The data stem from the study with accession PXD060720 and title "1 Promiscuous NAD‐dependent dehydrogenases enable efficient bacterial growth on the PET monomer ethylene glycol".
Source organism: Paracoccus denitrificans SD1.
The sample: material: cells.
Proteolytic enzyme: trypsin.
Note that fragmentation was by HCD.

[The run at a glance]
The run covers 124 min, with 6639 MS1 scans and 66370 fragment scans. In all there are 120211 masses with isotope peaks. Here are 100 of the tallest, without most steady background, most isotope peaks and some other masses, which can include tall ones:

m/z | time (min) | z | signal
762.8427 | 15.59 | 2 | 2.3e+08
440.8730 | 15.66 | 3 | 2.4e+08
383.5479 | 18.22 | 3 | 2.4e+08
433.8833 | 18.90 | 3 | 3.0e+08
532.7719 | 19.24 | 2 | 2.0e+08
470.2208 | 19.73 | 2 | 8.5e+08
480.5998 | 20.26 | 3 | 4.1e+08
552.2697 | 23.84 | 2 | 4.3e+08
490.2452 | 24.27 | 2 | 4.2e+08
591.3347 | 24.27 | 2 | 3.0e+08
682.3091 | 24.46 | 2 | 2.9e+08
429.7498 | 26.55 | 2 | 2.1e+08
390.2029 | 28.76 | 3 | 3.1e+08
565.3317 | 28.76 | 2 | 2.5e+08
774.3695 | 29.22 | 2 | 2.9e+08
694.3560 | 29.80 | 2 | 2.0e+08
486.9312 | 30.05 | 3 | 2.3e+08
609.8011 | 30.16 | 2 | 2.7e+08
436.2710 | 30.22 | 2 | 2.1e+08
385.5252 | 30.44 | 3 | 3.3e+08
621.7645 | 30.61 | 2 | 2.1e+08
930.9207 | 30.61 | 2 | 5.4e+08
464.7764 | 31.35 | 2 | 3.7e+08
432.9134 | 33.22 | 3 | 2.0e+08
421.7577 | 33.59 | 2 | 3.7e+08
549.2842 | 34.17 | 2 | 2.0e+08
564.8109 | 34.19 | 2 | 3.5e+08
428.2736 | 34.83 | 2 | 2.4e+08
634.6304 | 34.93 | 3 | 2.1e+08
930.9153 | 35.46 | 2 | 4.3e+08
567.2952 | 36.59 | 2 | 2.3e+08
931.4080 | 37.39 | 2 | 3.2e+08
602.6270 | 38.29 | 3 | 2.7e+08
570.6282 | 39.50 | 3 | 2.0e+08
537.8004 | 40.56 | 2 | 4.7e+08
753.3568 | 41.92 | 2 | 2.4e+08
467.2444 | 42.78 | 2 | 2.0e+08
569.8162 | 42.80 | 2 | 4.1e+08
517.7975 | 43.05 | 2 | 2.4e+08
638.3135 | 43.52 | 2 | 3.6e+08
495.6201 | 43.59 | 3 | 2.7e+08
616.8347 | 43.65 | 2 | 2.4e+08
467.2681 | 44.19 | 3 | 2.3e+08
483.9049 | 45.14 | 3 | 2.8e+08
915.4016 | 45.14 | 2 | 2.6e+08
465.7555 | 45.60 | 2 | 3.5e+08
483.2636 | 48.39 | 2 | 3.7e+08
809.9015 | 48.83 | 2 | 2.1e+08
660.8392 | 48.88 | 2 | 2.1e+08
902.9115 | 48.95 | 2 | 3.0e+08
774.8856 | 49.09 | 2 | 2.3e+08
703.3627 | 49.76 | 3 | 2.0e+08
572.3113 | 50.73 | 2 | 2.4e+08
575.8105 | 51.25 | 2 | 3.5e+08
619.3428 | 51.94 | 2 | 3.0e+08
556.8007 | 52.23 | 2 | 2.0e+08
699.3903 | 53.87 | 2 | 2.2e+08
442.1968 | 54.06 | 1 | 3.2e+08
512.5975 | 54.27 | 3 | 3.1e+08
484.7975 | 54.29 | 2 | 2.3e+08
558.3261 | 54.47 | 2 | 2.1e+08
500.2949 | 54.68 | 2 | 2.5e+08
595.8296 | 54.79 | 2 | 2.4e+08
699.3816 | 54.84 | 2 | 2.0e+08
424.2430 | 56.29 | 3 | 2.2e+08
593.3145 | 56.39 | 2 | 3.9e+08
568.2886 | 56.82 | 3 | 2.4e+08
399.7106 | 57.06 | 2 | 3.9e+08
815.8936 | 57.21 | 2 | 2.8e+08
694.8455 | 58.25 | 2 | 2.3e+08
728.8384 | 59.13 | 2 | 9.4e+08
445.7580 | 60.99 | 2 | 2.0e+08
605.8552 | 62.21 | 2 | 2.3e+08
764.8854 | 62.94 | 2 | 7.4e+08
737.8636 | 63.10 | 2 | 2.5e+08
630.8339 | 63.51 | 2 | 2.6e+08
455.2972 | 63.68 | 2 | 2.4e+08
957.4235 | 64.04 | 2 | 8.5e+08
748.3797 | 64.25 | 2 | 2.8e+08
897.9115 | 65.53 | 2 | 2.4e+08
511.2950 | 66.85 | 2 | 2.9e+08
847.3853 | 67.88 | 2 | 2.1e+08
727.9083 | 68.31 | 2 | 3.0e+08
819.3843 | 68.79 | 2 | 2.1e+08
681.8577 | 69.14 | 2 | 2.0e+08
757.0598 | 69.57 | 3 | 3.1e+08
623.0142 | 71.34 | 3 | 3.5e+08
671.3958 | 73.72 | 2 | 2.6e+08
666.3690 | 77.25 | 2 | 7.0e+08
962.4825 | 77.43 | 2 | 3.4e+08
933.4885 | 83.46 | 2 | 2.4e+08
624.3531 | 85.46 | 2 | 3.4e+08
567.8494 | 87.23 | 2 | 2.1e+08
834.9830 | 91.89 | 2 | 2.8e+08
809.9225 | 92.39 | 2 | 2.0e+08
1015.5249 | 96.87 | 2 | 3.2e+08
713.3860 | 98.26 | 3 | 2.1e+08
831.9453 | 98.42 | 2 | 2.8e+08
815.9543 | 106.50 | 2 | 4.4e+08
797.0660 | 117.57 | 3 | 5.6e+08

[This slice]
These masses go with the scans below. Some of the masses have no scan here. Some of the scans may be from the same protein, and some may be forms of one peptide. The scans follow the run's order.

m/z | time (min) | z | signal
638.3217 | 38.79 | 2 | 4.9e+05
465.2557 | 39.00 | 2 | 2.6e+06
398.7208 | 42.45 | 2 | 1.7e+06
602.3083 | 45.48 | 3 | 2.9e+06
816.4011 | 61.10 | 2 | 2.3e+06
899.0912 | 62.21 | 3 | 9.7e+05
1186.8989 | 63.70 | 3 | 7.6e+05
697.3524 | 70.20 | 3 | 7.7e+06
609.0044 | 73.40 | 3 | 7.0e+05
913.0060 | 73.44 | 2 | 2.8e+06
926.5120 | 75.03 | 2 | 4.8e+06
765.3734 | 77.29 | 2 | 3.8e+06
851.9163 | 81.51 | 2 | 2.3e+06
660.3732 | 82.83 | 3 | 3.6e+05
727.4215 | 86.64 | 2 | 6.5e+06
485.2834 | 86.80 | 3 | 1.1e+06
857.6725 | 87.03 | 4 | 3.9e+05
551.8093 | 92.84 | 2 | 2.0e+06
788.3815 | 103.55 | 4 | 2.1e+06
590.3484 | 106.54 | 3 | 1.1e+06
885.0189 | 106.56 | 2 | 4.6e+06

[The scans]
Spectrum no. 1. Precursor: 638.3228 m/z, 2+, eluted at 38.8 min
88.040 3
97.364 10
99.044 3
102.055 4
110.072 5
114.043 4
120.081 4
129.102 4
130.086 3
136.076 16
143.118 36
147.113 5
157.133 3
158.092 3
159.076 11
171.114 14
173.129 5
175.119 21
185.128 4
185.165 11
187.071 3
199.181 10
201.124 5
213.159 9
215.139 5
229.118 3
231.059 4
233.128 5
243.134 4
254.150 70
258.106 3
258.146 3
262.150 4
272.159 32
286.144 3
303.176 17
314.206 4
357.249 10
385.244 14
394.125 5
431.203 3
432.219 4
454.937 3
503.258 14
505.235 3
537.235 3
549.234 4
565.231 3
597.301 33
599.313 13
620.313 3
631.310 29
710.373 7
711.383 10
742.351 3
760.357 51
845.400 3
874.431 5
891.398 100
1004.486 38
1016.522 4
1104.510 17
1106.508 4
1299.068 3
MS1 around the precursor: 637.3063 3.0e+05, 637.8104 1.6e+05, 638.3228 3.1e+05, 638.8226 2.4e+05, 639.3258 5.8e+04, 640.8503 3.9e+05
Peptide: ASLLMEQAEQR [99%]
Protein: Phage holin family protein (Pden_1393, A1B1V0)
Fragment annotation: y1 = 175.119, y2 = 303.176, y3 = 432.219, y4 = 503.258, y5 = 631.310, y6 = 760.357, y7 = 891.398, y8 = 1004.486, b2 = 159.076, b3 = 272.159, b4 = 385.244, y1-NH3 = 158.092, y6-H2O = 742.351, b3-H2O = 254.150, a4 = 357.249, internal-SL-CO = 173.129, internal-SL = 201.124, internal-EQ = 258.106, internal-SLL = 314.206, immonium E = 102.055

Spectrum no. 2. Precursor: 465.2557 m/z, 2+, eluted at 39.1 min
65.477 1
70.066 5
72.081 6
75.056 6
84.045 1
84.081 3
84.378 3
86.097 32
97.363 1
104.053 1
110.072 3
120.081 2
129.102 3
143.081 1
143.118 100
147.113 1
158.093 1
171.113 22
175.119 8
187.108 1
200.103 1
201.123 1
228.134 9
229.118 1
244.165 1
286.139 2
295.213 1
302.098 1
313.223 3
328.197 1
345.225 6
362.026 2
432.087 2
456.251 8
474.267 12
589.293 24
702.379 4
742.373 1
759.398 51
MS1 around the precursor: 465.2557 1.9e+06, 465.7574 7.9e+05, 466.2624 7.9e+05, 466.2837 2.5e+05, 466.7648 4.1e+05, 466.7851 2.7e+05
Peptide: GIGIDEGLR [99%]
Protein: 2-dehydro-3-deoxyphosphooctonate aldolase (kdsA, A1B1E4)
Fragment annotation: y1 = 175.119, y3 = 345.225, y4 = 474.267, y5 = 589.293, y6 = 702.379, y7 = 759.398, b2 = 171.113, b3 = 228.134, y1-NH3 = 158.093, y3-NH3 = 328.197, y7-NH3 = 742.373, a2 = 143.118, internal-ID-CO = 201.123, internal-ID = 229.118, internal-GID = 286.139, internal-DEG = 302.098, immonium E-H2O = 84.045, immonium L/I = 86.097

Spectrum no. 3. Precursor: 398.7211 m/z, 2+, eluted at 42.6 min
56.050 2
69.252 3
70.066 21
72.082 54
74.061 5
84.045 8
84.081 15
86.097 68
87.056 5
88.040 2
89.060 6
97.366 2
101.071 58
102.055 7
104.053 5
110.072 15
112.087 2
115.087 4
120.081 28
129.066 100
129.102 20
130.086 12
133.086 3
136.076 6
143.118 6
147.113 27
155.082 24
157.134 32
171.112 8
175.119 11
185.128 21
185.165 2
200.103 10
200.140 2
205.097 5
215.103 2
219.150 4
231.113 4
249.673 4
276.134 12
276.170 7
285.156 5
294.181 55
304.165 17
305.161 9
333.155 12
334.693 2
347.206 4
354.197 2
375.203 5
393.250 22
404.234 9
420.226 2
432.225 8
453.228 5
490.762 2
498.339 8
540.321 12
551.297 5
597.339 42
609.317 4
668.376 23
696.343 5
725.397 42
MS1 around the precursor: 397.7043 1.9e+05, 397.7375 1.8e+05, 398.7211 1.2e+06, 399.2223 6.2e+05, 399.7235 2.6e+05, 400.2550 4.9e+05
Peptide: AGAGFVFK [99%]
Protein: 2-dehydro-3-deoxyphosphooctonate aldolase (kdsA, A1B1E4)
Fragment annotation: y1 = 147.113, y2 = 294.181, y3 = 393.250, y4 = 540.321, y5 = 597.339, y6 = 668.376, y6 2+ = 334.693, y7 = 725.397, b2 = 129.066, b3 = 200.103, y1-H2O = 129.102, y1-NH3 = 130.086, y2-H2O = 276.170, a2 = 101.071, internal-GF = 205.097, internal-AGF = 276.134, internal-GFV = 304.165, internal-GAGF = 333.155, internal-AGFV = 375.203, immonium V = 72.082, immonium K-NH3 = 84.081, immonium F = 120.081

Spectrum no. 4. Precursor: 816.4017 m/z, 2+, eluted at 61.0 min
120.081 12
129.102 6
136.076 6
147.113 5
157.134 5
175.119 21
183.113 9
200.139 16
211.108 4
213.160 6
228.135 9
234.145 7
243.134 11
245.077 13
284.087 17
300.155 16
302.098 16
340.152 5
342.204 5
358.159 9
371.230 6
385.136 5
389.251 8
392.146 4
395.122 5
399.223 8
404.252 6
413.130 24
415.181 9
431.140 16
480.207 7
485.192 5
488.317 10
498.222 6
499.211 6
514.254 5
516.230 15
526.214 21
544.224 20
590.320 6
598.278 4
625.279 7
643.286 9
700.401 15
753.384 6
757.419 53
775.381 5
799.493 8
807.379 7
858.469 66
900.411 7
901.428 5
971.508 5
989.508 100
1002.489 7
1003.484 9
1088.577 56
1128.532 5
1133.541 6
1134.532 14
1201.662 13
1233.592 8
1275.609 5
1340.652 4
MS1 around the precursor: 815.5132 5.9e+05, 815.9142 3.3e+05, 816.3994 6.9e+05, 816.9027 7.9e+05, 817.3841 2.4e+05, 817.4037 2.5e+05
Peptide: EGDELVMTGPDVTIR [99%]
Protein: DUF306 domain-containing protein (Pden_2838, A1B5X8)
Fragment annotation: y1 = 175.119, y3 = 389.251, y4 = 488.317, y6 = 700.401, y7 = 757.419, y8 = 858.469, y9 = 989.508, y10 = 1088.577, y11 = 1201.662, b3 = 302.098, b4 = 431.140, b5 = 544.224, b3-H2O = 284.087, b4-H2O = 413.130, b5-H2O = 526.214, b6-H2O = 625.279, a5 = 516.230, internal-LV = 213.160, internal-EL = 243.134, internal-DE = 245.077, internal-DEL-H2O = 340.152, internal-ELV = 342.204, internal-DEL = 358.159, internal-GDEL = 415.181

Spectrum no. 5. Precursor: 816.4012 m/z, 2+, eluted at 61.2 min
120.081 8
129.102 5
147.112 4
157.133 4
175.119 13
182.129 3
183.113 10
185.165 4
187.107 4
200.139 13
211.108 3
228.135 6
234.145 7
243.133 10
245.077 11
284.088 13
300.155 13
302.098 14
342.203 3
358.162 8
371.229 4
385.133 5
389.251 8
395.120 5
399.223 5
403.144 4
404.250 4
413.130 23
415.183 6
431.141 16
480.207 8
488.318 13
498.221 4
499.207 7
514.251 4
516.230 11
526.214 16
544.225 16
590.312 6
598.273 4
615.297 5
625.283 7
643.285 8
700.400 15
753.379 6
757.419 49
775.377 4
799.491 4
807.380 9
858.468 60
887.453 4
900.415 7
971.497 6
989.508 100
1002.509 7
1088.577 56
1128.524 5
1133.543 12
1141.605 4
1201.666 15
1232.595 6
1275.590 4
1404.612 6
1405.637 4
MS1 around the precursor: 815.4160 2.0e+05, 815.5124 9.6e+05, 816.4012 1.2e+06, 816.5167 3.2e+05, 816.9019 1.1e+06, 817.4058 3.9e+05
Same precursor as scan 4 and at about the same time. The peaks in common include scan 4's y3, y4, y6, y7, y8, y9, y10 and y11.
Peptide: EGDELVMTGPDVTIR [99%]
Protein: DUF306 domain-containing protein (Pden_2838, A1B5X8)
Fragment annotation: y1 = 175.119, y3 = 389.251, y4 = 488.318, y6 = 700.400, y7 = 757.419, y8 = 858.468, y9 = 989.508, y10 = 1088.577, y11 = 1201.666, b3 = 302.098, b4 = 431.141, b5 = 544.225, y9-H2O = 971.497, b3-H2O = 284.088, b4-H2O = 413.130, b5-H2O = 526.214, b6-H2O = 625.283, a4 = 403.144, a5 = 516.230, internal-EL = 243.133, internal-DE = 245.077, internal-ELV = 342.203, internal-DEL = 358.162, internal-GDEL = 415.183

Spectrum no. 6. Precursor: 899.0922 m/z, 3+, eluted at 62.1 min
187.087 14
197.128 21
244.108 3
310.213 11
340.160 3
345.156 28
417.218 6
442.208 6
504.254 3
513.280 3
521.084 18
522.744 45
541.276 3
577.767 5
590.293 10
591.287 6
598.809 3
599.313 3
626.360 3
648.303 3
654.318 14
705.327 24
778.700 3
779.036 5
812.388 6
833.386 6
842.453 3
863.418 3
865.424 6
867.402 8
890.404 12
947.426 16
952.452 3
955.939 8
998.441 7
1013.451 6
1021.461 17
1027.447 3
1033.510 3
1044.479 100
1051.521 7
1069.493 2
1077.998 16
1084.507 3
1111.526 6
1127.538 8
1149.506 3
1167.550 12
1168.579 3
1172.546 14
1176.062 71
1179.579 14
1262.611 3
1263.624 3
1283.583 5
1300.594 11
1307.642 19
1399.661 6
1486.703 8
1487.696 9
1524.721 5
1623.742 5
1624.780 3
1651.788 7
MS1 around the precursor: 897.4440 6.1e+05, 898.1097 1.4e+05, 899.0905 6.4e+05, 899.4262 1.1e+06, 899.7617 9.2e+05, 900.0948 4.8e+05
Peptide: TGWPVIMDATHSVQQPGGQGGSSGGQR [99%]
Protein: 2-dehydro-3-deoxyphosphooctonate aldolase (kdsA, A1B1E4)
Fragment annotation: y4 = 417.218, y5 = 504.254, y6 = 591.287, y7 = 648.303, y8 = 705.327, y9 = 833.386, y10 = 890.404, y11 = 947.426, y12 = 1044.479, y12 2+ = 522.744, y13 = 1172.546, y14 = 1300.594, y15 = 1399.661, y16 = 1486.703, y17 = 1623.742, y17 2+ = 812.388, y20 2+ = 955.939, y21 2+ = 1021.461, y22 2+ = 1077.998, y23 2+ = 1127.538, y24 2+ = 1176.062, b3 = 345.156, b4 = 442.208, b5 = 541.276, b15 = 1651.788, y12-NH3 = 1027.447, y13-H2O 2+ = 577.767, y14-NH3 = 1283.583, y22-NH3 2+ = 1069.493, y24-NH3 2+ = 1167.550, a5 = 513.280, internal-PV = 197.128, internal-GW = 244.108, internal-PVI = 310.213, internal-QPGG = 340.160, y16 M+1 = 1487.696

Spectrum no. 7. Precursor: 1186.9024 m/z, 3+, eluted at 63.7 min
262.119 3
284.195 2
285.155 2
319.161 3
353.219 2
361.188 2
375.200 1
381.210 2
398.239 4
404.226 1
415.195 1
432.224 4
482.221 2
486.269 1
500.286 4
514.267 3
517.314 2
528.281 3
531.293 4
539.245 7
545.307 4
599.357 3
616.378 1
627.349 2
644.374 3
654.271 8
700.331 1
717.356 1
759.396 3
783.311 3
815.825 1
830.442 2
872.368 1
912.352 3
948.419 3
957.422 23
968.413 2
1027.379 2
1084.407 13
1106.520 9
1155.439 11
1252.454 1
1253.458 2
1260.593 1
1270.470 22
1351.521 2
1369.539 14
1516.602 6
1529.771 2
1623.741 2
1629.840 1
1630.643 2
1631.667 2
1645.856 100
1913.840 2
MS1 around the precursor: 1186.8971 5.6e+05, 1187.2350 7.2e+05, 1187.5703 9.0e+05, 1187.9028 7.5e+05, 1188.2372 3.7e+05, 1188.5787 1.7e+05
Peptide: none found

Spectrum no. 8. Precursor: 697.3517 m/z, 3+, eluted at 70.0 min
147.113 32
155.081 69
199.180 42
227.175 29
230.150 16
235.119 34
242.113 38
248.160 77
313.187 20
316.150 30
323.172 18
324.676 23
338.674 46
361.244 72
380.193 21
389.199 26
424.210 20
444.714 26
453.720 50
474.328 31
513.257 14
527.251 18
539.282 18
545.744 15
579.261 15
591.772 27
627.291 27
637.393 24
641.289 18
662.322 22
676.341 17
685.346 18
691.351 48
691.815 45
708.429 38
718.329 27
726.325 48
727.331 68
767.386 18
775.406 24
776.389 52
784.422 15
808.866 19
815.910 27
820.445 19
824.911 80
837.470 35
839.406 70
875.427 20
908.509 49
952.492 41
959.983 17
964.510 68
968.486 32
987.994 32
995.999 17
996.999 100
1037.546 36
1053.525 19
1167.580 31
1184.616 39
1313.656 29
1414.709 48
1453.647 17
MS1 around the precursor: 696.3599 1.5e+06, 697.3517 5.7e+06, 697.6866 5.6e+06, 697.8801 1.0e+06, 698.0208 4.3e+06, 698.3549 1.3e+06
Peptide: unidentified

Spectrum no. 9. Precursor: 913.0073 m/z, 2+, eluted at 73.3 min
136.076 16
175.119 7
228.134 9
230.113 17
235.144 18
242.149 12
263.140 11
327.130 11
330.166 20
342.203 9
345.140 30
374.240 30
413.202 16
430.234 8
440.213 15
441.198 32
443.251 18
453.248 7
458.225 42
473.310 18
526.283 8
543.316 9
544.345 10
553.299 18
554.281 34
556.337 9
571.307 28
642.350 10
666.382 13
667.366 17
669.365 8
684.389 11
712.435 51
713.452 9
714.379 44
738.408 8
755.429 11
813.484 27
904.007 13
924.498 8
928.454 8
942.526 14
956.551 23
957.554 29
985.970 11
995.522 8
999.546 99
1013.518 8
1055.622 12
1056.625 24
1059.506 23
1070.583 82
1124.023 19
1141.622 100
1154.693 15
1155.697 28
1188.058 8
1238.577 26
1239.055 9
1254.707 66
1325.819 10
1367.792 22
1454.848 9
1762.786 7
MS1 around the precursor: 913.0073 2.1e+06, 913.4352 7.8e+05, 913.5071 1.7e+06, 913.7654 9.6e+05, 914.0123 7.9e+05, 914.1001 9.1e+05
Peptide: QTDLLLAAGETPAAVNIK [99%]
Protein: 2-dehydro-3-deoxyphosphooctonate aldolase (kdsA, A1B1E4)
Fragment annotation: y3 = 374.240, y4 = 473.310, y5 = 544.345, y7 = 712.435, y8 = 813.484, y9 = 942.526, y10 = 999.546, y11 = 1070.583, y12 = 1141.622, y13 = 1254.707, y14 = 1367.792, b2 = 230.113, b3 = 345.140, b4 = 458.225, b5 = 571.307, b6 = 684.389, b7 = 755.429, b3-H2O = 327.130, b4-H2O = 440.213, b4-NH3 = 441.198, b5-H2O = 553.299, b5-NH3 = 554.281, b6-H2O = 666.382, b6-NH3 = 667.366, b7-NH3 = 738.408, a5 = 543.316, parent-H2O 2+ = 904.007, internal-NI = 228.134, internal-AAV = 242.149, internal-TDL = 330.166, internal-DLL = 342.203, internal-TDLL = 443.251, internal-PAAVN = 453.248

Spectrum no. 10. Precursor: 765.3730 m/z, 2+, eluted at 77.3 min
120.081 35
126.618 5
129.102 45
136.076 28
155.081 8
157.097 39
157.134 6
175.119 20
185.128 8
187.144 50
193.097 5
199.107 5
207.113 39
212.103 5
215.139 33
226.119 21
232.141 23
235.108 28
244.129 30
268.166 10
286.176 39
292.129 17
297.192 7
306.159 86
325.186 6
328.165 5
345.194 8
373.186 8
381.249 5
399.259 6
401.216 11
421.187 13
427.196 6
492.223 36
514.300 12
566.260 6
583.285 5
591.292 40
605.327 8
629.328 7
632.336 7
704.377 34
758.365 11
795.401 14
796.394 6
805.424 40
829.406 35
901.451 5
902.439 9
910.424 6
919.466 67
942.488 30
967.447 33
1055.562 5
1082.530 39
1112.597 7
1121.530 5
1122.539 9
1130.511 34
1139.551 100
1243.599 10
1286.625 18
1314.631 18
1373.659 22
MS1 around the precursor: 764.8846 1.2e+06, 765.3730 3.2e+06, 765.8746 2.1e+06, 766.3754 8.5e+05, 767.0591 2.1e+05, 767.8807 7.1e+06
Peptide: GVSFGYNTLVADMR [99%]
Protein: 2-dehydro-3-deoxyphosphooctonate aldolase (kdsA, A1B1E4)
Fragment annotation: y1 = 175.119, y2 = 306.159, y3 = 421.187, y4 = 492.223, y5 = 591.292, y6 = 704.377, y7 = 805.424, y8 = 919.466, y9 = 1082.530, y10 = 1139.551, y11 = 1286.625, y12 = 1373.659, b2 = 157.097, b3 = 244.129, y8-H2O = 901.451, y8-NH3 = 902.439, b3-H2O = 226.119, b4-H2O = 373.186, a2 = 129.102, internal-SF-CO = 207.113, internal-SF = 235.108, internal-SFG = 292.129, immonium F = 120.081, immonium Y = 136.076
Probably mixed in: TIALYGDYTLADGR/2 at m/z 764.89, with b2 = 215.139, y2 = 232.141, b3 = 286.176, b4 = 399.259, y6 = 632.336, y7 = 795.401, y8 = 910.424, y9 = 967.447, y10 = 1130.511, y11 = 1243.599, y12 = 1314.631

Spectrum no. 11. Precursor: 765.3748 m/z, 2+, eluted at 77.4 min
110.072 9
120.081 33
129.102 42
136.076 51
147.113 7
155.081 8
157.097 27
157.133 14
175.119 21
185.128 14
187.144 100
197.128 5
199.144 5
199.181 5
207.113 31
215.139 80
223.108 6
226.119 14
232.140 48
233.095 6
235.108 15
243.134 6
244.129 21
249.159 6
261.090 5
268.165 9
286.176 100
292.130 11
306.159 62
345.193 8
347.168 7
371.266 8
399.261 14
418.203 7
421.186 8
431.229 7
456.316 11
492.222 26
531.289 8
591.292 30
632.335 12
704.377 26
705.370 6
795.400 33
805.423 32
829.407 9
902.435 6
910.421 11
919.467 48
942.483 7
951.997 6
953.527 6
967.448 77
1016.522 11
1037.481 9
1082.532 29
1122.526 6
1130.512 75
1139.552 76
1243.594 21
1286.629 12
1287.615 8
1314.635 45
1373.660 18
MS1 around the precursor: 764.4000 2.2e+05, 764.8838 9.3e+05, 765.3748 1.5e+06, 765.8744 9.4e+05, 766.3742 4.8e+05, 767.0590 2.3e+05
Same precursor as scan 10 and at about the same time. The peaks in common include that scan's y5, y6, y7, y8, y9, y10, y11 and y12.
Peptide: GVSFGYNTLVADMR [99%]
Protein: 2-dehydro-3-deoxyphosphooctonate aldolase (kdsA, A1B1E4)
Fragment annotation: y1 = 175.119, y2 = 306.159, y3 = 421.186, y4 = 492.222, y5 = 591.292, y6 = 704.377, y7 = 805.423, y8 = 919.467, y9 = 1082.532, y10 = 1139.552, y11 = 1286.629, y12 = 1373.660, b2 = 157.097, b3 = 244.129, y8-NH3 = 902.435, y10-NH3 = 1122.526, b3-H2O = 226.119, a2 = 129.102, internal-SFG = 292.130, immonium F = 120.081, immonium Y = 136.076
Probably mixed in: TIALYGDYTLADGR/2 at m/z 764.89, with b2 = 215.139, y2 = 232.140, b3 = 286.176, y3 = 347.168, b4 = 399.261, y4 = 418.203, y5 = 531.289, y6 = 632.335, y7 = 795.400, y8 = 910.421, y9 = 967.448, y10 = 1130.512, y11 = 1243.594, y12 = 1314.635

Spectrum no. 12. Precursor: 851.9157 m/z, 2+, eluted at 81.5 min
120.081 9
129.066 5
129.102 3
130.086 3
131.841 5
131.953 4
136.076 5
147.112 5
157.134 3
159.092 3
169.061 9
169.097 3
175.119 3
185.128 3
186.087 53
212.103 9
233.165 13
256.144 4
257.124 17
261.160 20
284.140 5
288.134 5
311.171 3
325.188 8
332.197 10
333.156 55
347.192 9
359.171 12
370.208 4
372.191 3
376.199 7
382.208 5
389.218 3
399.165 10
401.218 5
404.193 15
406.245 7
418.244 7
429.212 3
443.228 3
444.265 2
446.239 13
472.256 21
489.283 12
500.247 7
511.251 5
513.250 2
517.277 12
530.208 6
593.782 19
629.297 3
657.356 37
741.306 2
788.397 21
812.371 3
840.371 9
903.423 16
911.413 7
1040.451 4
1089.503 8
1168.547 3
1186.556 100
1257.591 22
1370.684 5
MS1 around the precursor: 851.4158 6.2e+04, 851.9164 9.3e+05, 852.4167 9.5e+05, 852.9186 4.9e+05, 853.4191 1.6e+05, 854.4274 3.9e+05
Peptide: GQFLAPWDMPNVAEK [99%]
Protein: 2-dehydro-3-deoxyphosphooctonate aldolase (kdsA, A1B1E4)
Fragment annotation: y1 = 147.112, y3 = 347.192, y6 = 657.356, y7 = 788.397, y8 = 903.423, y9 = 1089.503, y10 = 1186.556, y10 2+ = 593.782, y11 2+ = 629.297, y12 = 1370.684, b2 = 186.087, b3 = 333.156, b4 = 446.239, b5 = 517.277, y1-H2O = 129.102, y1-NH3 = 130.086, y10-H2O = 1168.547, b2-NH3 = 169.061, b4-NH3 = 429.212, b5-NH3 = 500.247, a4 = 418.244, a5 = 489.283, internal-LA-CO = 157.134, internal-AP = 169.097, internal-LA = 185.128, internal-PN = 212.103, internal-FL-CO = 233.165, internal-PW-CO = 256.144, internal-FL = 261.160, internal-PW = 284.140, internal-PNV = 311.171, internal-FLA = 332.197, internal-PNVA = 382.208, internal-QFL = 389.218, internal-PWD = 399.165, internal-PNVAE = 511.251, internal-PWDM = 530.208, internal-PWDMPN = 741.306, immonium F = 120.081, immonium W = 159.092

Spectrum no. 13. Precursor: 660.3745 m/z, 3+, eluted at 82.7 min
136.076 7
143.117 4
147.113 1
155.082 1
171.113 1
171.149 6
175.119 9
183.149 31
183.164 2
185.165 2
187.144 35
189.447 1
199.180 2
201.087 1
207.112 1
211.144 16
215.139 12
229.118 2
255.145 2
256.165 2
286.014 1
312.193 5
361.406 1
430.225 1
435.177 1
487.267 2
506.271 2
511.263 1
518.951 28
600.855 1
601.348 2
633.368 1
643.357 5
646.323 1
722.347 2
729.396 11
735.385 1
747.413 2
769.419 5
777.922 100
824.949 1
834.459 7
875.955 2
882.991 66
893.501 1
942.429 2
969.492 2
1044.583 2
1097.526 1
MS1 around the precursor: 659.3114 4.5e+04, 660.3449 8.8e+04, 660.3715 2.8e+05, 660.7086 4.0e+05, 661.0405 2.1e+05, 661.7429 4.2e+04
Peptide: TLPLPGAERPFSLLTNPR [90%]
Protein: Transcriptional regulator, LysR family (Pden_4369, A1BA89)
Fragment annotation: y1 = 175.119, y4 = 487.267, y9 = 1044.583, y13 2+ = 729.396, y14 2+ = 777.922, y15 2+ = 834.459, y16 2+ = 882.991, b2 = 215.139, b3 = 312.193, y2-NH3 = 255.145, a2 = 187.144, internal-PG = 155.082, internal-LP-CO = 183.149, internal-AE = 201.087, internal-LP = 211.144, internal-PGAER = 511.263

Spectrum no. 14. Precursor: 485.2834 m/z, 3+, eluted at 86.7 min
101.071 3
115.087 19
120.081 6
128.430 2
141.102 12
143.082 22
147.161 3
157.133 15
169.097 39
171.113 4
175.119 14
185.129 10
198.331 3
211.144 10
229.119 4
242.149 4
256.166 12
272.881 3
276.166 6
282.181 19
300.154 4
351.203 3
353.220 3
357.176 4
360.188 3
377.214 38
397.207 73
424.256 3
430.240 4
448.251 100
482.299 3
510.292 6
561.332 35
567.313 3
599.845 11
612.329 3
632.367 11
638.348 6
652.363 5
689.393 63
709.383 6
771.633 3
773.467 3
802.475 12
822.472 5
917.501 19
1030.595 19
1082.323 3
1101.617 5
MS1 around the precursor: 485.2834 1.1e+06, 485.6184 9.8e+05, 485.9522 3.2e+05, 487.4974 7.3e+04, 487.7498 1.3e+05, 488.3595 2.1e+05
Peptide: AALPALDLGALATTR [99%]
Protein: DUF306 domain-containing protein (Pden_2838, A1B5X8)
Fragment annotation: y1 = 175.119, y2 = 276.166, y3 = 377.214, y4 = 448.251, y5 = 561.332, y6 = 632.367, y7 = 689.393, y8 = 802.475, y9 = 917.501, y10 = 1030.595, y11 = 1101.617, y12 2+ = 599.845, b2 = 143.082, b3 = 256.166, b4 = 353.220, b5 = 424.256, b7 = 652.363, b9 = 822.472, y3-NH3 = 360.188, y4-H2O = 430.240, a2 = 115.087, internal-PA-CO = 141.102, internal-AL-CO = 157.133, internal-PA = 169.097, internal-LG = 171.113, internal-AL = 185.129, internal-LP = 211.144, internal-LD = 229.119, internal-LGA = 242.149, internal-ALP = 282.181, internal-ALD = 300.154, internal-DLGA = 357.176, internal-PALD = 397.207, internal-PALDL = 510.292, internal-PALDLG = 567.313

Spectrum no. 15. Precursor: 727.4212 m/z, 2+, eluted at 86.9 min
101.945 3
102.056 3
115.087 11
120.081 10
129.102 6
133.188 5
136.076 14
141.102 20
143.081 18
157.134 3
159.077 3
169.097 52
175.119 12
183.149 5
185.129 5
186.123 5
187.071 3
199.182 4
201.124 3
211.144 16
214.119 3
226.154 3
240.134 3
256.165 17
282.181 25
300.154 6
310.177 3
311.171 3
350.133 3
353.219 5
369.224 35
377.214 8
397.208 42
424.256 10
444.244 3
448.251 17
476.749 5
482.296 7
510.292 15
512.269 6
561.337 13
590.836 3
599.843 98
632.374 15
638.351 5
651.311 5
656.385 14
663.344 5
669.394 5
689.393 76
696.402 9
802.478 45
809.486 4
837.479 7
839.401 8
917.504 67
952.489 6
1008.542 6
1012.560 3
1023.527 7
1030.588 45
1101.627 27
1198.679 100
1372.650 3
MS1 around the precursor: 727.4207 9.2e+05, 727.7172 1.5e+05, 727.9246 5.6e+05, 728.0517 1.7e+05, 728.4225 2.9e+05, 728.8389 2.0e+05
The same neutral mass as scan 14, at another charge and at about the same time. The peaks in common include scan 14's y5, y6, y7, y8, y9, y10, y11 and y12 2+.
Peptide: AALPALDLGALATTR [99%]
Protein: DUF306 domain-containing protein (Pden_2838, A1B5X8)
Fragment annotation: y1 = 175.119, y3 = 377.214, y4 = 448.251, y5 = 561.337, y6 = 632.374, y7 = 689.393, y8 = 802.478, y9 = 917.504, y10 = 1030.588, y11 = 1101.627, y12 = 1198.679, y12 2+ = 599.843, y13 2+ = 656.385, b2 = 143.081, b3 = 256.165, b4 = 353.219, b5 = 424.256, y12-H2O 2+ = 590.836, a2 = 115.087, internal-PA-CO = 141.102, internal-AL-CO = 157.134, internal-PA = 169.097, internal-LP-CO = 183.149, internal-AL = 185.129, internal-LP = 211.144, internal-ALP = 282.181, internal-ALD = 300.154, internal-PALD = 397.208, internal-PALDL = 510.292

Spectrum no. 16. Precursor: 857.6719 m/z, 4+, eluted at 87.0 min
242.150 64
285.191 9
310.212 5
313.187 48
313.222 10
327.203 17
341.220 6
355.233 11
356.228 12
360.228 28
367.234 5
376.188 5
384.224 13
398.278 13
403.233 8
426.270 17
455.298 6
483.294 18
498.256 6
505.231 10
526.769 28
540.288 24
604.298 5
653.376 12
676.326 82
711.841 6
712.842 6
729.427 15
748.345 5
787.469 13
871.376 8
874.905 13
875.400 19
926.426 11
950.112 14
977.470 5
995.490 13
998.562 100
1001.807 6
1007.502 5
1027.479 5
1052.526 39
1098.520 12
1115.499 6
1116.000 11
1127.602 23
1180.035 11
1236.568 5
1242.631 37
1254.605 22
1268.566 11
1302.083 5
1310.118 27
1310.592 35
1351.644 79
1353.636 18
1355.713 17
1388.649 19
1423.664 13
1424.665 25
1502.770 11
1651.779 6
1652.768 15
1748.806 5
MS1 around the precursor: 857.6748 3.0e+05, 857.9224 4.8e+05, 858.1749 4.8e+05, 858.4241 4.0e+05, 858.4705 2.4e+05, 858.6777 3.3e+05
Peptide: AAVALGVAGVFIETHQDPDNAPSDGPNMIHLDR [99%]
Protein: 2-dehydro-3-deoxyphosphooctonate aldolase (kdsA, A1B1E4)
Fragment annotation: y3 = 403.233, y4 = 540.288, y5 = 653.376, y8 = 995.490, y8 2+ = 498.256, y9 = 1052.526, y9 2+ = 526.769, y11 = 1254.605, y12 = 1351.644, y12 2+ = 676.326, y13 2+ = 711.841, y15 = 1651.779, y16 = 1748.806, y16 2+ = 874.905, y20 2+ = 1115.499, y21 2+ = 1180.035, y22 2+ = 1236.568, y23 2+ = 1310.118, y26 2+ = 1423.664, b3 = 242.150, b4 = 313.187, b5 = 426.270, b6 = 483.294, a4 = 285.191, a5 = 398.278, a6 = 455.298, internal-VAGV = 327.203, internal-VALG = 341.220, internal-AVAL = 355.233, y16 2+ M+1 = 875.400, y20 2+ M+1 = 1116.000
Probably mixed in: VLFLDEPTAGVDVALR/2 at m/z 857.97, with b3 = 360.228, y7 = 729.427, y10 = 998.562, y11 = 1127.602, y12 = 1242.631, y13 = 1355.713

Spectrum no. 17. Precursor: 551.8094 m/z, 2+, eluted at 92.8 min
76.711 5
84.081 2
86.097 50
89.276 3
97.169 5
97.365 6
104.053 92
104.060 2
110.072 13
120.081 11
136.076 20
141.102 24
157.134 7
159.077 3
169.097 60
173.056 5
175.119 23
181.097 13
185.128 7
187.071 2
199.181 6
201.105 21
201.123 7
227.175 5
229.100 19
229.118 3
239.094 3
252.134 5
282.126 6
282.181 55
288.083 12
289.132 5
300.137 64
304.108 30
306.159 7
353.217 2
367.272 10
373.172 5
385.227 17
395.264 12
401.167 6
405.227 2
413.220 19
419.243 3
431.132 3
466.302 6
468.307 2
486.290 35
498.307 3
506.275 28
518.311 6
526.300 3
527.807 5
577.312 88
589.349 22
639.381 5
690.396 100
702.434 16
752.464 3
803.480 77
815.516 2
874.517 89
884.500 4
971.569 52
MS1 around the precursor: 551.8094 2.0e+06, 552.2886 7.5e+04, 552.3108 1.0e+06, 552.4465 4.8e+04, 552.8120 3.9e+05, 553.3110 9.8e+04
Peptide: MPALIASLMR [99%]
Protein: 2-dehydro-3-deoxyphosphooctonate aldolase (kdsA, A1B1E4)
Fragment annotation: y1 = 175.119, y2 = 306.159, y3 = 419.243, y4 = 506.275, y5 = 577.312, y6 = 690.396, y7 = 803.480, y8 = 874.517, y9 = 971.569, y9 2+ = 486.290, b2 = 229.100, b3 = 300.137, b4 = 413.220, b5 = 526.300, y2-NH3 = 289.132, b3-H2O = 282.126, a2 = 201.105, a4 = 385.227, a5 = 498.307, internal-PA-CO = 141.102, internal-AL-CO = 157.134, internal-AS = 159.077, internal-PA = 169.097, internal-AL = 185.128, internal-LI-CO = 199.181, internal-SL = 201.123, internal-LI = 227.175, internal-PAL = 282.181, internal-PALI = 395.264, internal-PALIA = 466.302, immonium L/I = 86.097, immonium M = 104.053

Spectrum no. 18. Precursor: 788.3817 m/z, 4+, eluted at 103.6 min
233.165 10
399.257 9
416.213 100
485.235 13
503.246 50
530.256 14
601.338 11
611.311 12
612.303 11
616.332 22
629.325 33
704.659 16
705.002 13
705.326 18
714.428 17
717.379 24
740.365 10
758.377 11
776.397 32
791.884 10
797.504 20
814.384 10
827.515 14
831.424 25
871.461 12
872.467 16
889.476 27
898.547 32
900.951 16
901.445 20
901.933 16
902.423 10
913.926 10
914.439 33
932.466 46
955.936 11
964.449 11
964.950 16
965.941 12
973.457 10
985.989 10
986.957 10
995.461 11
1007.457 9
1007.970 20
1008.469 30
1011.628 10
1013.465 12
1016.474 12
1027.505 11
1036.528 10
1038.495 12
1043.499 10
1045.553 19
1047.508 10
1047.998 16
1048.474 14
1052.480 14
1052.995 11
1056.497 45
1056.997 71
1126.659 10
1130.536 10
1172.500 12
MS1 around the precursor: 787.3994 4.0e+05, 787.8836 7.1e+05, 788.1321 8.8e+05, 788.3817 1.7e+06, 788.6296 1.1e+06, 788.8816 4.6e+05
Peptide: unknown

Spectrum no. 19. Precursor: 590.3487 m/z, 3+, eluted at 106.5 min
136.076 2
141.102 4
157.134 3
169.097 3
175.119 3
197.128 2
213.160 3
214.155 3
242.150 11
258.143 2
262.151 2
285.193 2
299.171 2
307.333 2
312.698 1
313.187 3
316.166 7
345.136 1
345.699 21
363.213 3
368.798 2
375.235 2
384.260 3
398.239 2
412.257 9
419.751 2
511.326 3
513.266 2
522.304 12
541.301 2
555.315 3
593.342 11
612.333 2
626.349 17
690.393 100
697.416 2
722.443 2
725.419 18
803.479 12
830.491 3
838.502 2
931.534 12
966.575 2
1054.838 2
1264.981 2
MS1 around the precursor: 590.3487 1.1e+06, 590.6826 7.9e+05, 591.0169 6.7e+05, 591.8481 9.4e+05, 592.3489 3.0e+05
Peptide: LAGAVVDVIQIPAFLSR [99%]
Protein: 2-dehydro-3-deoxyphosphooctonate aldolase (kdsA, A1B1E4)
Fragment annotation: y1 = 175.119, y2 = 262.151, y3 = 375.235, y4 = 522.304, y5 = 593.342, y6 = 690.393, y6 2+ = 345.699, y7 = 803.479, y8 = 931.534, b3 = 242.150, b4 = 313.187, b5 = 412.257, b6 = 511.326, b7 = 626.349, b8 = 725.419, b9 = 838.502, a2 = 157.134, a3 = 214.155, a4 = 285.193, a5 = 384.260, internal-PA-CO = 141.102, internal-PA = 169.097, internal-VI = 213.160, internal-AGAV = 299.171, internal-PAF = 316.166

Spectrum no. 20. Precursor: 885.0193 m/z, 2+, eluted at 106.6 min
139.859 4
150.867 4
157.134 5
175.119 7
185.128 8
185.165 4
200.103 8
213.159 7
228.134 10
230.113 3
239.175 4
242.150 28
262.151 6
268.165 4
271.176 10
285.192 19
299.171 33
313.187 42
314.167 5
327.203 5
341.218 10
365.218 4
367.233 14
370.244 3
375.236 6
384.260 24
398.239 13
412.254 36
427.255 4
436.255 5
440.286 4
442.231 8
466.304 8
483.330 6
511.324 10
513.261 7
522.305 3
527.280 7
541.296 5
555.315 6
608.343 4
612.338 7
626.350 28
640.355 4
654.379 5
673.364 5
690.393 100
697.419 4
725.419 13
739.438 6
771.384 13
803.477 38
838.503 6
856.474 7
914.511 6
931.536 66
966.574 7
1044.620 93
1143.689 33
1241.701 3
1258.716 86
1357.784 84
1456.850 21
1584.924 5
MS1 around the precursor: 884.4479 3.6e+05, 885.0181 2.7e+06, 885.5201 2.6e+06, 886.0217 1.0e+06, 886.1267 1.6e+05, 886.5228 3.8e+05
Same neutral mass as scan 19, at another charge and at about the same time. The peaks in common include scan 19's b9, y1, y2, y3, y4, y6, y7 and y8.
Peptide: LAGAVVDVIQIPAFLSR [99%]
Protein: 2-dehydro-3-deoxyphosphooctonate aldolase (kdsA, A1B1E4)
Fragment annotation: y1 = 175.119, y2 = 262.151, y3 = 375.236, y4 = 522.305, y6 = 690.393, y7 = 803.477, y8 = 931.536, y9 = 1044.620, y10 = 1143.689, y11 = 1258.716, y12 = 1357.784, y13 = 1456.850, y15 = 1584.924, b2 = 185.128, b3 = 242.150, b4 = 313.187, b5 = 412.254, b6 = 511.324, b7 = 626.350, b8 = 725.419, b9 = 838.503, y6-NH3 = 673.364, y8-NH3 = 914.511, b7-H2O = 608.343, a2 = 157.134, a4 = 285.192, a5 = 384.260, a6 = 483.330, internal-VI-CO = 185.165, internal-AGA = 200.103, internal-VI = 213.159, internal-GAV = 228.134, internal-AGAV = 299.171, internal-GAVV = 327.203, internal-VIQ = 341.218, internal-VDVI = 427.255

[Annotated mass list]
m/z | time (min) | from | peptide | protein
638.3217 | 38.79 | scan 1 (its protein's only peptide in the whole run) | ASLLMEQAEQR | Phage holin family protein (A1B1V0) (rests on one peptide)
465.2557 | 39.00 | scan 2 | GIGIDEGLR | kdsA
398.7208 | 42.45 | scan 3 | AGAGFVFK | kdsA
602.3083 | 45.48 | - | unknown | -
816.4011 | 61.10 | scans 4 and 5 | EGDELVMTGPDVTIR | DUF306 domain-containing protein (A1B5X8)
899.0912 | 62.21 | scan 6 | TGWPVIMDATHSVQQPGGQGGSSGGQR | kdsA
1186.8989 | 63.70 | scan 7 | unknown | -
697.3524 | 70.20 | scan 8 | unknown | -
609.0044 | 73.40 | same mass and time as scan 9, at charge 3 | QTDLLLAAGETPAAVNIK | kdsA
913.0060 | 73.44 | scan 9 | QTDLLLAAGETPAAVNIK | kdsA
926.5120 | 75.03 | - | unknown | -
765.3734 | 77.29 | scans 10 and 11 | GVSFGYNTLVADMR | kdsA
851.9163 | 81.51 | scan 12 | GQFLAPWDMPNVAEK | kdsA
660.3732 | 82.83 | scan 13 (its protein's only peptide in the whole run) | TLPLPGAERPFSLLTNPR | Transcriptional regulator, LysR family (A1BA89) (rests on one peptide)
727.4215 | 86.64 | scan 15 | AALPALDLGALATTR | DUF306 domain-containing protein (A1B5X8)
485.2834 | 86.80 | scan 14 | AALPALDLGALATTR | DUF306 domain-containing protein (A1B5X8)
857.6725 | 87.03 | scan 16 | AAVALGVAGVFIETHQDPDNAPSDGPNMIHLDR | kdsA
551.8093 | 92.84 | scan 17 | MPALIASLMR | kdsA
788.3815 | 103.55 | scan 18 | unknown | -
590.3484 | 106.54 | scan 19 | LAGAVVDVIQIPAFLSR | kdsA
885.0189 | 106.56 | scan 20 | LAGAVVDVIQIPAFLSR | kdsA

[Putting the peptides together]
- Scans 2, 3, 6, 9, 10, 11, 12, 16, 17, 19 and 20: 9 peptides of 2-dehydro-3-deoxyphosphooctonate aldolase (kdsA, A1B1E4). These scans cover residues 46-53, 69-77, 102-136, 138-152, 167-180, 188-214 and 223-265 of its 277 residues.
- Scans 4, 5, 14 and 15: 2 peptides of DUF306 domain-containing protein (Pden_2838, A1B5X8). These scans cover residues 68-82 and 107-121 of its 127 residues.